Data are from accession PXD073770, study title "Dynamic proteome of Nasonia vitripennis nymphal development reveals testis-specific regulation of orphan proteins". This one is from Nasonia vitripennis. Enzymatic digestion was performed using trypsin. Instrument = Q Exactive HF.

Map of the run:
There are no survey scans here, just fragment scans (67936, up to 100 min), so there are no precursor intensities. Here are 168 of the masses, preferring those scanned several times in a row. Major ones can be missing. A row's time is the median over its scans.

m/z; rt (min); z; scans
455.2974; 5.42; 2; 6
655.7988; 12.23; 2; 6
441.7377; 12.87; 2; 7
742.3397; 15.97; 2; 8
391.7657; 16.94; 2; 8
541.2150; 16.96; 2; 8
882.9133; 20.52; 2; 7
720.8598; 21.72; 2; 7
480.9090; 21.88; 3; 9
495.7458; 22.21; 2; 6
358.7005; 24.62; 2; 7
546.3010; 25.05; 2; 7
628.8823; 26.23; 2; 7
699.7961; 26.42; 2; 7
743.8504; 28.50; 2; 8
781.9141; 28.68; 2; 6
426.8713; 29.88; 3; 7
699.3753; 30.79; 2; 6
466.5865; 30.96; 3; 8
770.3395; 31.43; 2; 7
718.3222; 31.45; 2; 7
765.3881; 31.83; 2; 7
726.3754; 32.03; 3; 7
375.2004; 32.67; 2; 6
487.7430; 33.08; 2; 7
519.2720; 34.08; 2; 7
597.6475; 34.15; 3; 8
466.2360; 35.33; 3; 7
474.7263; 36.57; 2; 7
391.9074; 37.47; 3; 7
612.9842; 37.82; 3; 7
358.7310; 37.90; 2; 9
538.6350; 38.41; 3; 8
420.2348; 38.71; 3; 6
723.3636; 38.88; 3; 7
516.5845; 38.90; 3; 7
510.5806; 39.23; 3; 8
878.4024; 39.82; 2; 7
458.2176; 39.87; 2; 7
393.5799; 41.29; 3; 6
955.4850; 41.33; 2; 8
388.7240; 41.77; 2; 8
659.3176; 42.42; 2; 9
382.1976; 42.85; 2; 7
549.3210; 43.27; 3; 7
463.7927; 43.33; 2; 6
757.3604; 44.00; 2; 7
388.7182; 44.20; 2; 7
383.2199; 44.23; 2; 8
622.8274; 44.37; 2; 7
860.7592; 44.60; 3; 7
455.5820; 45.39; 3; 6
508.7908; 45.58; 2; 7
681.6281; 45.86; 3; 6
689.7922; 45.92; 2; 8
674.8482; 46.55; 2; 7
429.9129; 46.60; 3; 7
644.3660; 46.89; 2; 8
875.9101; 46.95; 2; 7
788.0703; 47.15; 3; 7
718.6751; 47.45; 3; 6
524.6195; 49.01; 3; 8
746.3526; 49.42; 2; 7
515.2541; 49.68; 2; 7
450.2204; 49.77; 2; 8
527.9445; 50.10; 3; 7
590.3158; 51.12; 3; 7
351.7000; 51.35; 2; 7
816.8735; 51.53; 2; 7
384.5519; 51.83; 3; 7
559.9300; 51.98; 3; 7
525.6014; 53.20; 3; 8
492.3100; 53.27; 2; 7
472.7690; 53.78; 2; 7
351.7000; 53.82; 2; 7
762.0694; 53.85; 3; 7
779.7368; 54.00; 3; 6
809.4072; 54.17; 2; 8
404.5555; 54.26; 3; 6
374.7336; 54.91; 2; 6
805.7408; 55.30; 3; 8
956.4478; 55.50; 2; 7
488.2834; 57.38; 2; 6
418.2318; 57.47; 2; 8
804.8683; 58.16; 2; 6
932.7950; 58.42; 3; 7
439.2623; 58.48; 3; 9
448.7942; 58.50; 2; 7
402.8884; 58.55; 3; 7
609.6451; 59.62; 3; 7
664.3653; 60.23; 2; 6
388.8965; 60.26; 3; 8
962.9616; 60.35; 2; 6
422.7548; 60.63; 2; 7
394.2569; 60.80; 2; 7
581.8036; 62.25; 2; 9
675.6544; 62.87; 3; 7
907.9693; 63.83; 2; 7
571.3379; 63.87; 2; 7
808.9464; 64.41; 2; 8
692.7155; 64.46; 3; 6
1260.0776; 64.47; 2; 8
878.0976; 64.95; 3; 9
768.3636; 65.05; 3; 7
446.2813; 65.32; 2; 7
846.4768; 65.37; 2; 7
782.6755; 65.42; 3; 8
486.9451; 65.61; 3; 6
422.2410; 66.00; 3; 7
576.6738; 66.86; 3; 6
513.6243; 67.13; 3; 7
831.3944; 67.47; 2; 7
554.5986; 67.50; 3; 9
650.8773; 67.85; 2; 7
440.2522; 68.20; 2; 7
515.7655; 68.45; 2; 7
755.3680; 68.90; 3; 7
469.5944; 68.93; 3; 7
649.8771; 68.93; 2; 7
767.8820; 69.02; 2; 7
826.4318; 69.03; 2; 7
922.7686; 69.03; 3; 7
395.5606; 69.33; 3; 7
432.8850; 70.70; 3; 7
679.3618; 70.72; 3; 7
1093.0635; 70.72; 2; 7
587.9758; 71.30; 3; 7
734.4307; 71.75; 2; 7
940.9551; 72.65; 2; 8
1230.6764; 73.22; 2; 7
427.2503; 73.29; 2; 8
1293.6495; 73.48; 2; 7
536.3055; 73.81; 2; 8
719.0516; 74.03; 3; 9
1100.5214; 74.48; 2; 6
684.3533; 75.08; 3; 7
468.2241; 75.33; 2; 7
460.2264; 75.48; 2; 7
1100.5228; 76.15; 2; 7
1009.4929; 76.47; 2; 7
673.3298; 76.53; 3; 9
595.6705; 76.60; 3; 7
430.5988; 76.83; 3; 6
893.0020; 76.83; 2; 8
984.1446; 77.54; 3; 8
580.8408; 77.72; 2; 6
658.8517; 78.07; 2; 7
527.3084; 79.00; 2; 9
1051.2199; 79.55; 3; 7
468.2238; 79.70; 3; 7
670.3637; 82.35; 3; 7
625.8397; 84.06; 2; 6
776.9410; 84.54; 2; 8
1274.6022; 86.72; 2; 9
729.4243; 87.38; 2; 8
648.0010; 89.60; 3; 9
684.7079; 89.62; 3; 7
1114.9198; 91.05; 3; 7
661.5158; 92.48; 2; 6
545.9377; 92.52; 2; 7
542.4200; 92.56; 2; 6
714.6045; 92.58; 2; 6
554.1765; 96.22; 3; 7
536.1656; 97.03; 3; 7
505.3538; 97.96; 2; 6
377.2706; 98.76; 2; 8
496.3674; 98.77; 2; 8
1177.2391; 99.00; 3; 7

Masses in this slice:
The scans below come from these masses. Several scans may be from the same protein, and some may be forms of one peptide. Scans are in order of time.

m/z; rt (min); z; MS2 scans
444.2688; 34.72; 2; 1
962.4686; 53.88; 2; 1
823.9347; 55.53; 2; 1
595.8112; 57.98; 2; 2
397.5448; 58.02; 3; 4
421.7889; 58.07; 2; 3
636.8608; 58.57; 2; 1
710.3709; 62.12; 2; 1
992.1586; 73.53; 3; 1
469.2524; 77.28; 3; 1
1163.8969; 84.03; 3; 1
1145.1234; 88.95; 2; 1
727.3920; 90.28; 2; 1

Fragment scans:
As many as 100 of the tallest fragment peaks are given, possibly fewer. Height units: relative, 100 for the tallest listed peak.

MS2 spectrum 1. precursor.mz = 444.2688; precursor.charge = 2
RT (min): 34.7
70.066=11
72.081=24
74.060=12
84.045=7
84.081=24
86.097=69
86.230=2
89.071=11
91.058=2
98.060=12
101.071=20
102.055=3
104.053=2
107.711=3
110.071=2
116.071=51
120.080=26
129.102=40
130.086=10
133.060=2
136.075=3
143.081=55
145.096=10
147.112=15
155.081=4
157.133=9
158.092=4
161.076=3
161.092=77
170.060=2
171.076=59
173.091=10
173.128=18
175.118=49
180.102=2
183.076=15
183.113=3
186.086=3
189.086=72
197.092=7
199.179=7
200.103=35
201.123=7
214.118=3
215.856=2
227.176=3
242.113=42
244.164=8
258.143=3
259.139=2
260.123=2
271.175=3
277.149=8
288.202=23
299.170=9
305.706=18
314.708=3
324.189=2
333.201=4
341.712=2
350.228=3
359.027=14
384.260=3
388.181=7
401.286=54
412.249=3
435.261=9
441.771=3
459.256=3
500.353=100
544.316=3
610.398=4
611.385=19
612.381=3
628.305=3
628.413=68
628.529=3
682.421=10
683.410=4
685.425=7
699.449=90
Identified fragments: {"y1": 175.118, "y2": 288.202, "y3": 401.286, "y4": 500.353, "y5": 628.413, "y5++": 314.708, "y6": 699.449, "y6++": 350.228, "b2": 189.086, "b3": 260.123, "b4": 388.181, "y1-NH3": 158.092, "y2-NH3": 271.175, "y3-NH3": 384.260, "y5-NH3": 611.385, "y6-NH3": 682.421, "y6-NH3++": 341.712, "b2-H2O": 171.076, "b3-H2O": 242.113, "a2": 161.092, "parent-H2O++": 435.261, "int TA-CO": 145.096, "int TA-H2O": 155.081, "int TA": 173.091, "int LL-CO": 199.179, "int AQ": 200.103, "int LL": 227.176, "int AQV": 299.170, "Imm-V": 72.081, "Imm-T": 74.060, "Imm-Q-NH3": 84.045, "Imm-L/I": 86.097, "Imm-Q": 101.071}
Rank 1: STAQVLLR (prob. 70%); alternatively TSAQVLLR (prob. 20%)
More than one peptide fits the precursor and some of the fragments.

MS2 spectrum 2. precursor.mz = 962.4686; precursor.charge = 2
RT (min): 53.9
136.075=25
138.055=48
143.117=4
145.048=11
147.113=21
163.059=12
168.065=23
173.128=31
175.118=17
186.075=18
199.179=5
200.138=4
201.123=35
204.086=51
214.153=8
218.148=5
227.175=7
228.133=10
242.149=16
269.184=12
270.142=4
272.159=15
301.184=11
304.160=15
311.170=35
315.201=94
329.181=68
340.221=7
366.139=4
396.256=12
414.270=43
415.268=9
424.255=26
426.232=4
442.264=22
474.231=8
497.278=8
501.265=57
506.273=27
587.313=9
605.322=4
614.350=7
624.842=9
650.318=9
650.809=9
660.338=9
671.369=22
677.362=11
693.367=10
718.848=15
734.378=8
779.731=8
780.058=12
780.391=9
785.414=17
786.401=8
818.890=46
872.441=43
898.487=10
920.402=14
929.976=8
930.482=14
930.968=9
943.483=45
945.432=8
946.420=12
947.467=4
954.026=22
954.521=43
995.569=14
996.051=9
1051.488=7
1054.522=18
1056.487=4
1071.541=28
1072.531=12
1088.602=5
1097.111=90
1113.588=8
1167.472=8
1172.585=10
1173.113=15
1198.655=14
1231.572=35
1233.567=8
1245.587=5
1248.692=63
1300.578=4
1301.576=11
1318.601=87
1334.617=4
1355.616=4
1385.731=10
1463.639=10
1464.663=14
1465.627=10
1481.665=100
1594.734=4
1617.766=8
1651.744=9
Identified fragments: {"y1": 147.113, "y2": 218.148, "y3": 315.201, "y5": 501.265, "y6": 614.350, "y7": 671.369, "y8": 785.414, "y9": 872.441, "y10": 943.483, "y11": 1071.541, "y12": 1231.572, "y13": 1318.601, "y14": 1481.665, "y15": 1594.734, "b2": 201.123, "b3": 272.159, "b4": 329.181, "b5": 442.264, "b6": 605.322, "b10": 1051.488, "y2-H2O": 200.138, "y4-H2O": 426.232, "y11-NH3": 1054.522, "y13-H2O": 1300.578, "y13-NH3": 1301.576, "y14-H2O": 1463.639, "b4-H2O": 311.170, "b5-H2O": 424.255, "b6-H2O": 587.313, "a2": 173.128, "a4": 301.184, "a5": 414.270, "int GIG": 228.133, "int LAG": 242.149, "Imm-Y": 136.075}
Rank 1: SLAGIYSC(+57.02)QASNGIGEPAK as its M+1 isotope (prob. 99%)
Source protein: Uncharacterized protein (A0A7M7GGV3)

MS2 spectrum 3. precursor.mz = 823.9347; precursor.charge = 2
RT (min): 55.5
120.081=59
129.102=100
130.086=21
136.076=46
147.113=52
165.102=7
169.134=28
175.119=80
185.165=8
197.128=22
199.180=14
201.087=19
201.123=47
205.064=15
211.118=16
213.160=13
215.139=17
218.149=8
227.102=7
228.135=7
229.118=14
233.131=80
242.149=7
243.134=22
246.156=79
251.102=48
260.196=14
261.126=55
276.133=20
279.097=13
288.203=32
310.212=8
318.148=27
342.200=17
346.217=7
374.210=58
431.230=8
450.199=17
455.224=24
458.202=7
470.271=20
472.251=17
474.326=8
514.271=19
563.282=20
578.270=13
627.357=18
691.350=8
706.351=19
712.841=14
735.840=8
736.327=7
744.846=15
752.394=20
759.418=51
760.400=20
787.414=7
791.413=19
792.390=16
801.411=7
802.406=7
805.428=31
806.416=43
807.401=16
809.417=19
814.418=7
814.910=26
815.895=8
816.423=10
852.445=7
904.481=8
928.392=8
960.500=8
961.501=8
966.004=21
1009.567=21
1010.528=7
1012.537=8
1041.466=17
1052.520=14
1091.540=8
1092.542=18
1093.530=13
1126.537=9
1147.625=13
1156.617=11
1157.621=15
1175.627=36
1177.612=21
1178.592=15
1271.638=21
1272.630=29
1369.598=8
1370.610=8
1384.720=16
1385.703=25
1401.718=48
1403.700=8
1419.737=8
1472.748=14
Identified fragments: {"y1": 175.119, "y2": 246.156, "y4": 472.251, "y6": 706.351, "y7": 805.428, "y8": 904.481, "y10": 1177.612, "y12": 1419.737, "b4": 470.271, "b10": 1175.627, "b12": 1401.718, "b13": 1472.748, "y4-NH3": 455.224, "y7-H2O": 787.414, "b2-NH3": 211.118, "b10-H2O": 1157.621, "a10": 1147.625, "int VAYP": 431.230, "Imm-Y": 136.076}
Rank 1: ARLEC(+57.02)LVVAYPEAR (prob. 99%)
Source protein: Uncharacterized protein (A0A7M7GGV3)

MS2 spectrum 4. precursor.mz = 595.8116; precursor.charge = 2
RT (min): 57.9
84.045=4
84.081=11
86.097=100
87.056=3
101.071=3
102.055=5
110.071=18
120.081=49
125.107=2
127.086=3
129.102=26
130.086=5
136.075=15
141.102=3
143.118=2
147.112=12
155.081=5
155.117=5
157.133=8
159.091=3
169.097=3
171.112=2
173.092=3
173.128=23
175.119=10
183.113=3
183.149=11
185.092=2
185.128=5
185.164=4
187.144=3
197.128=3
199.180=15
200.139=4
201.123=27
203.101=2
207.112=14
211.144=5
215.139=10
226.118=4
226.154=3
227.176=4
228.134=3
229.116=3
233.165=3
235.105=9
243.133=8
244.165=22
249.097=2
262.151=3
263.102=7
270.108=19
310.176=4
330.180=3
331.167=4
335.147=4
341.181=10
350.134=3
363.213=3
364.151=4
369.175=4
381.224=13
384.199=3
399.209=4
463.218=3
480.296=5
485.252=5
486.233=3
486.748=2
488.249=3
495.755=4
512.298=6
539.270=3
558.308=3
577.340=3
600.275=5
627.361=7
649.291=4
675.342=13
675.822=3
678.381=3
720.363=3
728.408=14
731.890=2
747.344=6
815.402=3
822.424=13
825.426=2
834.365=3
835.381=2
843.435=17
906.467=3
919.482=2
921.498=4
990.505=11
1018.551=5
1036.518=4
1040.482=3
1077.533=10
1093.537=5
Identified fragments: {"y1": 147.112, "y2": 244.165, "y3": 381.224, "y4": 480.296, "y5": 627.361, "y6": 728.408, "y7": 843.435, "y8": 990.505, "y8++": 495.755, "y9": 1077.533, "y9++": 539.270, "b2": 201.123, "b4": 463.218, "y1-H2O": 129.102, "y1-NH3": 130.086, "y2-H2O": 226.154, "y3-H2O": 363.213, "y7-H2O": 825.426, "y8-H2O++": 486.748, "b2-H2O": 183.113, "b3-H2O": 330.180, "a2": 173.128, "int SF-CO": 207.112, "int SF": 235.105, "int FD": 263.102, "int SFD": 350.134, "int FDT": 364.151, "int TFVH": 485.252, "Imm-K-NH3": 84.081, "Imm-L/I": 86.097, "Imm-H": 110.071, "Imm-F": 120.081}
Rank 1: LSFDTFVHPK (prob. 99%)
Source protein: Aldehyde dehydrogenase domain-containing protein (100113596, A0A7M7QCP6)

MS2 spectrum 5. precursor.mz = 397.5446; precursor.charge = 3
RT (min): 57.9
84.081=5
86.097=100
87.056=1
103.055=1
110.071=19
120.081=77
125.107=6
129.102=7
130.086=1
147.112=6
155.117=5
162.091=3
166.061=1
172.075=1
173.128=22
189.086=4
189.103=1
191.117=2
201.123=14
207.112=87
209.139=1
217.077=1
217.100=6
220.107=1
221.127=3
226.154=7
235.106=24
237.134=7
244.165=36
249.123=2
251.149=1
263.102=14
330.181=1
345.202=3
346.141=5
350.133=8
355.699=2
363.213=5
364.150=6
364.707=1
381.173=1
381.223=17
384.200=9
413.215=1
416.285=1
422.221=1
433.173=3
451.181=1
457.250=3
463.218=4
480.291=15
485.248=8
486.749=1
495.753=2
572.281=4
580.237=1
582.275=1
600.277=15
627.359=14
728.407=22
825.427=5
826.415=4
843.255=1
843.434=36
The same neutral mass as scan 4, in a different charge state and at about the same time. Shared peaks include that scan's y1, y2, y3, y4, y5, y6, y7 and y8++.
Identified fragments: {"y1": 147.112, "y2": 244.165, "y3": 381.223, "y3++": 191.117, "y4": 480.291, "y5": 627.359, "y6": 728.407, "y6++": 364.707, "y7": 843.434, "y7++": 422.221, "y8++": 495.753, "b2": 201.123, "b4": 463.218, "y1-H2O": 129.102, "y1-NH3": 130.086, "y2-H2O": 226.154, "y3-H2O": 363.213, "y6-H2O++": 355.699, "y7-H2O": 825.427, "y7-H2O++": 413.215, "y8-H2O++": 486.749, "b3-H2O": 330.181, "a2": 173.128, "int SF-CO": 207.112, "int VH-CO": 209.139, "int TF-CO": 221.127, "int SF": 235.106, "int VH": 237.134, "int TF": 249.123, "int FD": 263.102, "int FDT-H2O": 346.141, "int SFD": 350.133, "int FDT": 364.150, "int FVH": 384.200, "int SFDT": 451.181, "int TFVH": 485.248, "Imm-K-NH3": 84.081, "Imm-L/I": 86.097, "Imm-H": 110.071, "Imm-F": 120.081}
Rank 1: LSFDTFVHPK (prob. 99%)
Source protein: Aldehyde dehydrogenase domain-containing protein (100113596, A0A7M7QCP6)

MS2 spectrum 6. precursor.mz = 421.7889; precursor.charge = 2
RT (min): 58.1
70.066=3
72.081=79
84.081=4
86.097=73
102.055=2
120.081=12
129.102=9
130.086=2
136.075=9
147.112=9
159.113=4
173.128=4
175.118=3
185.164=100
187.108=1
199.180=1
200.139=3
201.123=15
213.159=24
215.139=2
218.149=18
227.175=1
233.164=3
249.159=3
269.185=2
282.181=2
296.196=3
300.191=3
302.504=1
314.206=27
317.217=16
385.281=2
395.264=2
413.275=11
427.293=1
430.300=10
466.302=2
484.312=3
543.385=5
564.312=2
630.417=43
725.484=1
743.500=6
Identified fragments: {"y1": 147.112, "y2": 218.149, "y3": 317.217, "y4": 430.300, "y5": 543.385, "y6": 630.417, "y7": 743.500, "b2": 213.159, "b3": 300.191, "b4": 413.275, "y1-H2O": 129.102, "y1-NH3": 130.086, "y2-H2O": 200.139, "y2-NH3": 201.123, "y7-H2O": 725.484, "b3-H2O": 282.181, "b4-H2O": 395.264, "a2": 185.164, "a4": 385.281, "int LL-CO": 199.180, "int LL": 227.175, "int LSL-H2O": 296.196, "int LSL": 314.206, "int LSLL": 427.293, "Imm-V": 72.081, "Imm-K-NH3": 84.081, "Imm-L/I": 86.097}
Rank 1: VLSLLVAK (prob. 99%)
Source protein: Aldehyde dehydrogenase domain-containing protein (100113596, A0A7M7QCP6)

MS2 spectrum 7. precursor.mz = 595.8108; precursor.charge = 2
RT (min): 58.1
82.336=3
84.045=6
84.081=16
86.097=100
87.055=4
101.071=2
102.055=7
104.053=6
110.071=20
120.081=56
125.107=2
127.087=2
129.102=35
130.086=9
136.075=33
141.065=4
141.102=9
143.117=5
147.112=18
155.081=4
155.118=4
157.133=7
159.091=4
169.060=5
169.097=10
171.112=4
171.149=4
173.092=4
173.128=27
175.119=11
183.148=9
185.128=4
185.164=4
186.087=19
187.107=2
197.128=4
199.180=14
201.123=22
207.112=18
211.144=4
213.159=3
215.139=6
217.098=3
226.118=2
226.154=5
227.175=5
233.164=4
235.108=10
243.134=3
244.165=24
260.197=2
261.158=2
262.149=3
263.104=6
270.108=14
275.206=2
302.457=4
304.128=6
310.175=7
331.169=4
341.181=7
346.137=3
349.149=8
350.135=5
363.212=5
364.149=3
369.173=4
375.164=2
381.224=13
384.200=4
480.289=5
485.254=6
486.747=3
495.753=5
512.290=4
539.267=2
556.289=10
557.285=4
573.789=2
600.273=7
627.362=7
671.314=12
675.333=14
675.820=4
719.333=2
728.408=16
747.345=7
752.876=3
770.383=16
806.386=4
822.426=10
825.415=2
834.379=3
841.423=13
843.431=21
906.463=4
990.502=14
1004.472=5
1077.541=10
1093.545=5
The same precursor as scan 4 and at about the same time. Shared peaks include scan 4's y4, y5, y6, y7, y8, y8++, y9 and y9++.
Identified fragments: {"y1": 147.112, "y2": 244.165, "y3": 381.224, "y4": 480.289, "y5": 627.362, "y6": 728.408, "y7": 843.431, "y8": 990.502, "y8++": 495.753, "y9": 1077.541, "y9++": 539.267, "b2": 201.123, "y1-H2O": 129.102, "y1-NH3": 130.086, "y2-H2O": 226.154, "y3-H2O": 363.212, "y7-H2O": 825.415, "y8-H2O++": 486.747, "a2": 173.128, "int SF-CO": 207.112, "int SF-H2O": 217.098, "int SF": 235.108, "int FD": 263.104, "int FDT-H2O": 346.137, "int SFD": 350.135, "int FDT": 364.149, "int FVH": 384.200, "Imm-K-NH3": 84.081, "Imm-L/I": 86.097, "Imm-H": 110.071, "Imm-F": 120.081}
Rank 1: LSFDTFVHPK (prob. 90%)
Source protein: Aldehyde dehydrogenase domain-containing protein (100113596, A0A7M7QCP6)

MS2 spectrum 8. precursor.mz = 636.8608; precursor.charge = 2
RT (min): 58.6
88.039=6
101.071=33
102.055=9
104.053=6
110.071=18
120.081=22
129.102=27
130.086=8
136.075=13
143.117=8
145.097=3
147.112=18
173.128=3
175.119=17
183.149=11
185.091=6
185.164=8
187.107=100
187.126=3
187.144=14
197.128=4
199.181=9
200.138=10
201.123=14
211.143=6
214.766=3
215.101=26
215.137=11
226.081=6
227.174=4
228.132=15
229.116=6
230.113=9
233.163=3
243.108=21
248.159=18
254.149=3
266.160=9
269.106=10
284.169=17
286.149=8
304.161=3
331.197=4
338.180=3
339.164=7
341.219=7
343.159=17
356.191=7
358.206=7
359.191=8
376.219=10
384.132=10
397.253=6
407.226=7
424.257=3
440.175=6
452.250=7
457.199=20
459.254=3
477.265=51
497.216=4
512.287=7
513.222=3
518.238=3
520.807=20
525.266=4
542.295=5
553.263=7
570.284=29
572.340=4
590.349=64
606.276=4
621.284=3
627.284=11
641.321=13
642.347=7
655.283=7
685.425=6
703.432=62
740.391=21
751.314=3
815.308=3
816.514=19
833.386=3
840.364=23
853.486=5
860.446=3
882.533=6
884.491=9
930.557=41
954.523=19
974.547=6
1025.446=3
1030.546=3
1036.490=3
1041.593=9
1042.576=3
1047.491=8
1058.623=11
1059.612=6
Identified fragments: {"y1": 147.112, "y2": 248.159, "y3": 376.219, "y4": 477.265, "y5": 590.349, "y6": 703.432, "y7": 816.514, "y8": 930.557, "y9": 1058.623, "b2": 215.101, "b3": 343.159, "b4": 457.199, "b5": 570.284, "y1-H2O": 129.102, "y1-NH3": 130.086, "y3-H2O": 358.206, "y3-NH3": 359.191, "y4-H2O": 459.254, "y5-H2O": 572.340, "y6-H2O": 685.425, "y9-NH3": 1041.593, "y9-H2O++": 520.807, "b4-NH3": 440.175, "b5-NH3": 553.263, "a1": 88.039, "a2": 187.107, "int IT-CO": 187.144, "int IT-H2O": 197.128, "int LI-CO": 199.181, "int VQ-CO": 200.138, "int IT": 215.137, "int LI": 227.174, "int VQ": 228.132, "int TQ": 230.113, "int QN": 243.108, "int NLI": 341.219, "int QNL": 356.191, "Imm-Q": 101.071}
Rank 1: DVQNLIITQTK (prob. 99%)
Source protein: Aldehyde dehydrogenase domain-containing protein (100113596, A0A7M7QCP6)
Probable co-eluting peptide: MHDISAQGITLVEDIHK (3+, m/z 636.33): b2 269.106, y2 284.169, b3 384.132, y3 397.253, b4 497.216, y5 641.321, b6 655.283, y6 740.391, b8 840.364, y8 954.523

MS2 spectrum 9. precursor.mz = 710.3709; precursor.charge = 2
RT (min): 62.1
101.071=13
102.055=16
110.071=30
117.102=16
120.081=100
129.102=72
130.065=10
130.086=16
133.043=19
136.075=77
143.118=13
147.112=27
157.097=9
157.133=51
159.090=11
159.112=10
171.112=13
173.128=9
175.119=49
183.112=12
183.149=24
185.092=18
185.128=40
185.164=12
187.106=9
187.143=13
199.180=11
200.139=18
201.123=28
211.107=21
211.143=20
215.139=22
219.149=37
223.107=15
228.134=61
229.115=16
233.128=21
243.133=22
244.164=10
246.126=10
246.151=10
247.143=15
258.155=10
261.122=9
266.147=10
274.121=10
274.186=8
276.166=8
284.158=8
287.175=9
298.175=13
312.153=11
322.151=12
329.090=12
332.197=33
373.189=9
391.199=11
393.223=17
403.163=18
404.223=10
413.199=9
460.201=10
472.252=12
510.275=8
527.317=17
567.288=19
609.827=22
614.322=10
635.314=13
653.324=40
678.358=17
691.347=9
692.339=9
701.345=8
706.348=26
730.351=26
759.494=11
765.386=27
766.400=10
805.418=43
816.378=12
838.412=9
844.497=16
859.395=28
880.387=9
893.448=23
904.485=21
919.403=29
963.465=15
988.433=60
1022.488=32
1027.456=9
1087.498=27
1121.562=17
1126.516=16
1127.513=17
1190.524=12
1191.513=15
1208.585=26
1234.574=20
Compared with scan 3, the neutral mass is about 227.13 Da lighter. The peaks in common include that scan's y1, y4, y6, y7 and y8.
Identified fragments: {"y1": 175.119, "y4": 472.252, "y5": 635.314, "y6": 706.348, "y7": 805.418, "y8": 904.485, "b2": 243.133, "b3": 403.163, "a2": 215.139, "Imm-E": 102.055, "Imm-C(cam)": 133.043, "Imm-Y": 136.075}
Rank 1: LEC(+57.02)LVVAYPEAR (prob. 98%)
Source protein: Uncharacterized protein (A0A7M7GGV3)
Probable co-eluting peptide: AIFVEEYYQTR (2+, m/z 709.85): b2 185.128, y2 276.166, b3 332.197, y3 404.223, y4 567.288, y5 730.351, y6 859.395, y7 988.433, y8 1087.498, y9 1234.574

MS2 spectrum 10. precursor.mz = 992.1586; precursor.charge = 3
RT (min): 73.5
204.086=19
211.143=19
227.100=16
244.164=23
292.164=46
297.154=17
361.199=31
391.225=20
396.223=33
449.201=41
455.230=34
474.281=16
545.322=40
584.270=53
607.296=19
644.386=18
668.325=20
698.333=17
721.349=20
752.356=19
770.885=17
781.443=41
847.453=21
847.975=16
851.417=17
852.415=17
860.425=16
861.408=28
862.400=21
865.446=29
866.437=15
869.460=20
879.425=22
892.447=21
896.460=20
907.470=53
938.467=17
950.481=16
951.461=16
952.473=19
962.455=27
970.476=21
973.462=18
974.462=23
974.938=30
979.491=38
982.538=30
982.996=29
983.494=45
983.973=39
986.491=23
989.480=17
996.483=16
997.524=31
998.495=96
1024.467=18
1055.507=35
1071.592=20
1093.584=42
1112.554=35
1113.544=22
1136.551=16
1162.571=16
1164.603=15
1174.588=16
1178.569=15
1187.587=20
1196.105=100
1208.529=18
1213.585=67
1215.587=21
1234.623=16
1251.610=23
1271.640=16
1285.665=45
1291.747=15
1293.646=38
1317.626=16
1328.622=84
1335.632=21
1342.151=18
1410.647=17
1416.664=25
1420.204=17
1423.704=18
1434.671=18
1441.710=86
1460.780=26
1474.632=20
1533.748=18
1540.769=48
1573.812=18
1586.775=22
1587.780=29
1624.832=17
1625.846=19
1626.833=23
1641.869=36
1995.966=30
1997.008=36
Identified fragments: {"y2": 361.199, "y3": 474.281, "y4": 545.322, "y5": 644.386, "y6": 781.443, "y6++": 391.225, "y7": 896.460, "y8": 997.524, "y9": 1112.554, "y10": 1213.585, "y10++": 607.296, "y11": 1328.622, "y12": 1441.710, "y12++": 721.349, "y13": 1540.769, "y13++": 770.885, "y16++": 892.447, "y18": 1995.966, "y18++": 998.495, "y19++": 1055.507, "y22++": 1196.105, "y24++": 1342.151, "b2": 292.164, "b3": 455.230, "b4": 584.270, "b6": 752.356, "b7": 865.446, "b8": 979.491, "b12": 1335.632, "b12++": 668.325, "b13": 1434.671, "b14": 1533.748, "b18++": 989.480, "b22++": 1215.587, "y12-H2O": 1423.704, "y22-NH3++": 1187.587, "y23-H2O++": 1251.610, "b8-NH3": 962.455, "b12-H2O": 1317.626, "b13-H2O": 1416.664, "parent-NH3+++": 986.491, "int EP": 227.100, "int PALN": 396.223}
Rank 1: YKYEPALNPDGSVVLDTDTDHVAIWR (prob. 99%)
Source protein: NADP-dependent oxidoreductase domain-containing protein (100114086, A0A7M7GCF8)

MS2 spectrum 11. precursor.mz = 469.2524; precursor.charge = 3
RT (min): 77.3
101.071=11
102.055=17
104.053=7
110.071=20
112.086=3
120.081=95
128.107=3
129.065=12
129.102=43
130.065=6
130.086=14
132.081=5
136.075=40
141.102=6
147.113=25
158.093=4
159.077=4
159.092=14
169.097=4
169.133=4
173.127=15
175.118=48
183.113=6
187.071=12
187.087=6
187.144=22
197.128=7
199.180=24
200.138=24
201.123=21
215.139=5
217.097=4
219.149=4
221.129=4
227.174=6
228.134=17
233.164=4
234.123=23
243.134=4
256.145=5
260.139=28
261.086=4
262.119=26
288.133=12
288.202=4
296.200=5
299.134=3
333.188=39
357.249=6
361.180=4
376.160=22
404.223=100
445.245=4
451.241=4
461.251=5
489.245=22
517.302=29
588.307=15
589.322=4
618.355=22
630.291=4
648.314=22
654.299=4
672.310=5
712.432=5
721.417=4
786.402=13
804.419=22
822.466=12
Identified fragments: {"y1": 175.118, "y3": 333.188, "y4": 404.223, "y5": 517.302, "y6": 618.355, "y8": 804.419, "b2": 262.119, "b3": 376.160, "b4": 489.245, "y1-NH3": 158.093, "y8-H2O": 786.402, "a2": 234.123, "a4": 461.251, "int AS": 159.077, "int GE": 187.071, "int TL-CO": 187.144, "int TL-H2O": 197.128, "int II-CO": 199.180, "int NI-CO": 200.138, "int TL": 215.139, "int II": 227.174, "int NI": 228.134, "Imm-E": 102.055, "Imm-R-NH3": 112.086, "Imm-F": 120.081}
Rank 1: NFNIIGETLASAR (prob. 99%)
Source protein: Aldehyde dehydrogenase domain-containing protein (100113596, A0A7M7QCP6)

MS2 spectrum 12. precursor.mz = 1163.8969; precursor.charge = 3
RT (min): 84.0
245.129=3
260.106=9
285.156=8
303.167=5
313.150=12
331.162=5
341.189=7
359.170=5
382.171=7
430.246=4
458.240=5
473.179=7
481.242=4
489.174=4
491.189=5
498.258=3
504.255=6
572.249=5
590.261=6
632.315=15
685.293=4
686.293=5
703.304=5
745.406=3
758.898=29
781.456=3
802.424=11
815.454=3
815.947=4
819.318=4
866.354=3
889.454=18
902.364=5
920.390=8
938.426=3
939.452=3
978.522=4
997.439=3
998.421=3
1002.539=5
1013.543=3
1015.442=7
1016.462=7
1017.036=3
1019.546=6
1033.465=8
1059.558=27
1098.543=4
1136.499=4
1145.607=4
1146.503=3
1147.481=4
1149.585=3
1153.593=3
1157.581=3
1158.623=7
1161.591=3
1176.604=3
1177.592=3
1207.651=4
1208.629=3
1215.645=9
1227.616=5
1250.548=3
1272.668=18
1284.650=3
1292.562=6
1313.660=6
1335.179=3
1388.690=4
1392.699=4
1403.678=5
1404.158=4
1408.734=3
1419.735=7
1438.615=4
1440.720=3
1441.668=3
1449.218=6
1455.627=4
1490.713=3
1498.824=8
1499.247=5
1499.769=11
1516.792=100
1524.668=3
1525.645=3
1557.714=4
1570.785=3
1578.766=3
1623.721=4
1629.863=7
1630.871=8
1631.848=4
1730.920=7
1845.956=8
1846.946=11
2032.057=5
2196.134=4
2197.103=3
Identified fragments: {"y3": 341.189, "y4": 504.255, "y6": 632.315, "y7": 745.406, "y8": 802.424, "y9": 889.454, "y10": 1002.539, "y11": 1059.558, "y12": 1158.623, "y13": 1215.645, "y14": 1272.668, "y15": 1419.735, "y16": 1516.792, "y16++": 758.898, "y17": 1629.863, "y17++": 815.454, "y18": 1730.920, "y19": 1845.956, "y21": 2032.057, "y24++": 1227.616, "y28++": 1449.218, "y30++": 1578.766, "b4": 331.162, "b5": 491.189, "b6": 590.261, "b8": 819.318, "b9": 920.390, "b10": 1033.465, "b12": 1292.562, "b13": 1455.627, "y16-NH3": 1499.769, "y23-NH3++": 1153.593, "y28-NH3++": 1440.720, "b4-H2O": 313.150, "b5-H2O": 473.179, "b6-H2O": 572.249, "b7-H2O": 686.293, "b9-H2O": 902.364, "b10-H2O": 1015.442, "b11-H2O": 1146.503, "b11-NH3": 1147.481, "b13-NH3": 1438.615, "b14-H2O": 1524.668, "b14-NH3": 1525.645, "b15-H2O": 1623.721, "a4": 303.167, "int PF": 245.129, "int VC(+57.02)": 260.106, "int PFGG": 359.170, "int PFGGV": 458.240, "int C(+57.02)VND": 489.174, "y17 13C": 1630.871, "y19 13C": 1846.946}
Rank 1: SGSVC(+57.02)VNDTIMQYSVDTLPFGGVGLSGIGAYHGK as its M+3 isotope (prob. 99%)
Source protein: Aldehyde dehydrogenase domain-containing protein (100113596, A0A7M7QCP6)

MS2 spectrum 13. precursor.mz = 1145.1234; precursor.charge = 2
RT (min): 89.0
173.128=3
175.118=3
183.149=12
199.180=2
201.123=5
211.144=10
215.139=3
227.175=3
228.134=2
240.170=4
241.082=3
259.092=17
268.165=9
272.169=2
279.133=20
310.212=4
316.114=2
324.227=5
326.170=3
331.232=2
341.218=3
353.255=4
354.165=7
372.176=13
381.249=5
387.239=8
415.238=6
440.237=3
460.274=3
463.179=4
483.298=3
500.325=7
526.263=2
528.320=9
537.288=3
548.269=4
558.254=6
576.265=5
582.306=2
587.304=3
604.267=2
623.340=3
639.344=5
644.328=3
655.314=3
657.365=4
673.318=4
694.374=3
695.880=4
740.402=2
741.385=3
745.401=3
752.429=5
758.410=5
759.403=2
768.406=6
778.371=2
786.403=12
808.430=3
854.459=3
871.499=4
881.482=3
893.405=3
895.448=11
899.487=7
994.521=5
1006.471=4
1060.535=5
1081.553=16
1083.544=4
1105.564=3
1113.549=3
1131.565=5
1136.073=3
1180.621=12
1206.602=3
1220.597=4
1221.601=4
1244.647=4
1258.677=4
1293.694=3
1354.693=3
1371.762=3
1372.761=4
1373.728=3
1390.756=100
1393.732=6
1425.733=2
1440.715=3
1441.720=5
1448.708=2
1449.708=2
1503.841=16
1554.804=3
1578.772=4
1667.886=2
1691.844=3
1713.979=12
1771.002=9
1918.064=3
Identified fragments: {"y3": 331.232, "y4": 460.274, "y5": 623.340, "y6": 694.374, "y8": 895.448, "y9": 994.521, "y10": 1081.553, "y11": 1180.621, "y12": 1293.694, "y13": 1390.756, "y13++": 695.880, "y14": 1503.841, "y14++": 752.429, "y16": 1713.979, "y17": 1771.002, "y18": 1918.064, "b2": 259.092, "b3": 372.176, "b5": 576.265, "b6": 673.318, "b7": 786.403, "b8": 899.487, "y11-NH3++": 582.306, "y13-NH3": 1373.728, "b2-H2O": 241.082, "b3-H2O": 354.165, "b5-H2O": 558.254, "b6-H2O": 655.314, "b8-H2O": 881.482, "a5": 548.269, "a7": 758.410, "int PI-CO": 183.149, "int IL-CO": 199.180, "int PI": 211.144, "int IL": 227.175, "int GPI": 268.165, "int PIV": 310.212, "int PIL": 324.227, "int GPIL": 381.249}
Rank 1: EEIFGPILPIVSVSNAYEAIK (prob. 99%)
Source protein: Aldehyde dehydrogenase domain-containing protein (100113596, A0A7M7QCP6)

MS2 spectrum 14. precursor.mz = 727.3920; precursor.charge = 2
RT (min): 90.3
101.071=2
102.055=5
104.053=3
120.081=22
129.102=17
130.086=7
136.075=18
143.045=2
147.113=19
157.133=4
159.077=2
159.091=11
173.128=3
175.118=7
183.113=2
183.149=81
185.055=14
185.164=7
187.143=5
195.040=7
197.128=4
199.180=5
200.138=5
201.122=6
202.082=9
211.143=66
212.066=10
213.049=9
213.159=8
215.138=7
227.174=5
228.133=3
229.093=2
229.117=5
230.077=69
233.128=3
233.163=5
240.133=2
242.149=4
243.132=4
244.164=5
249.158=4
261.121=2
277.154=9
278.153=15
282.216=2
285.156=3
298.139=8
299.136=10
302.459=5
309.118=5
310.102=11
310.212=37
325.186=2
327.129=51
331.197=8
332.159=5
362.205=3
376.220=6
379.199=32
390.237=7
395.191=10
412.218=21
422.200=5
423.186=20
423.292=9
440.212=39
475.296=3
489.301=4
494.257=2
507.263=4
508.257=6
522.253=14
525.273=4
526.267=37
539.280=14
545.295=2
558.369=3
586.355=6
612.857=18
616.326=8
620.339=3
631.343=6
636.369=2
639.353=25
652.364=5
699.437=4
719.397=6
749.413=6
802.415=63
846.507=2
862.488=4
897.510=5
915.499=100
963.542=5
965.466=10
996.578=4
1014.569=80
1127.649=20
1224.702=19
Identified fragments: {"y1": 147.113, "y2": 278.153, "y3": 379.199, "y4": 526.267, "y5": 639.353, "y6": 802.415, "y7": 915.499, "y8": 1014.569, "y9": 1127.649, "y10": 1224.702, "y10++": 612.857, "b2": 230.077, "b3": 327.129, "b4": 440.212, "b5": 539.280, "b6": 652.364, "y1-H2O": 129.102, "y1-NH3": 130.086, "y4-H2O": 508.257, "b2-H2O": 212.066, "b2-NH3": 213.049, "b3-H2O": 309.118, "b3-NH3": 310.102, "b4-H2O": 422.200, "b4-NH3": 423.186, "b5-NH3": 522.253, "a2": 202.082, "a3": 299.136, "a4": 412.218, "int PL-CO": 183.149, "int LV-CO": 185.164, "int PL": 211.143, "int LV": 213.159, "int LY-CO": 249.158, "int LY": 277.154, "int PLV": 310.212, "int NPL": 325.186, "int LFT": 362.205, "int VLY": 376.220, "int LYL": 390.237, "int PLVL": 423.292, "int YLFT": 525.273, "int PLVLY": 586.355, "int PLVLYL": 699.437, "Imm-M": 104.053, "Imm-F": 120.081, "Imm-Y": 136.075}
Rank 1: DNPLVLYLFTMK (prob. 99%)
Source protein: Aldehyde dehydrogenase domain-containing protein (100113596, A0A7M7QCP6)

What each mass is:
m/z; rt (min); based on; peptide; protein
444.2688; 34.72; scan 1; STAQVLLR (uncertain); -
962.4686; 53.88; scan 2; SLAGIYSC(+57.02)QASNGIGEPAK as its M+1 isotope; Uncharacterized protein (A0A7M7GGV3)
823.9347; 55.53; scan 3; ARLEC(+57.02)LVVAYPEAR; Uncharacterized protein (A0A7M7GGV3)
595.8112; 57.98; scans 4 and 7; LSFDTFVHPK; Aldehyde dehydrogenase domain-containing protein (A0A7M7QCP6)
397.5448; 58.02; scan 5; LSFDTFVHPK; Aldehyde dehydrogenase domain-containing protein (A0A7M7QCP6)
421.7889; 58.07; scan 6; VLSLLVAK; Aldehyde dehydrogenase domain-containing protein (A0A7M7QCP6)
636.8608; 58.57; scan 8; DVQNLIITQTK; Aldehyde dehydrogenase domain-containing protein (A0A7M7QCP6)
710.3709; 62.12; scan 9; LEC(+57.02)LVVAYPEAR; Uncharacterized protein (A0A7M7GGV3)
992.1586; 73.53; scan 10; YKYEPALNPDGSVVLDTDTDHVAIWR; NADP-dependent oxidoreductase domain-containing protein (A0A7M7GCF8)
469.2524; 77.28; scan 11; NFNIIGETLASAR; Aldehyde dehydrogenase domain-containing protein (A0A7M7QCP6)
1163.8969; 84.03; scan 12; SGSVC(+57.02)VNDTIMQYSVDTLPFGGVGLSGIGAYHGK as its M+3 isotope; Aldehyde dehydrogenase domain-containing protein (A0A7M7QCP6)
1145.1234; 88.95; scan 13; EEIFGPILPIVSVSNAYEAIK; Aldehyde dehydrogenase domain-containing protein (A0A7M7QCP6)
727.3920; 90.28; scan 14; DNPLVLYLFTMK; Aldehyde dehydrogenase domain-containing protein (A0A7M7QCP6)

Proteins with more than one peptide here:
- Scans 2, 3 and 9: 3 peptides of Uncharacterized protein (A0A7M7GGV3). These scans cover residues 234-252 and 280-293 of its 536 residues.
- Scans 4, 5, 6, 7, 8, 11, 12, 13 and 14: 7 peptides of Aldehyde dehydrogenase domain-containing protein (100113596, A0A7M7QCP6). These scans cover residues 488-508, 514-525, 527-581, 587-599 and 610-617 of its 656 residues.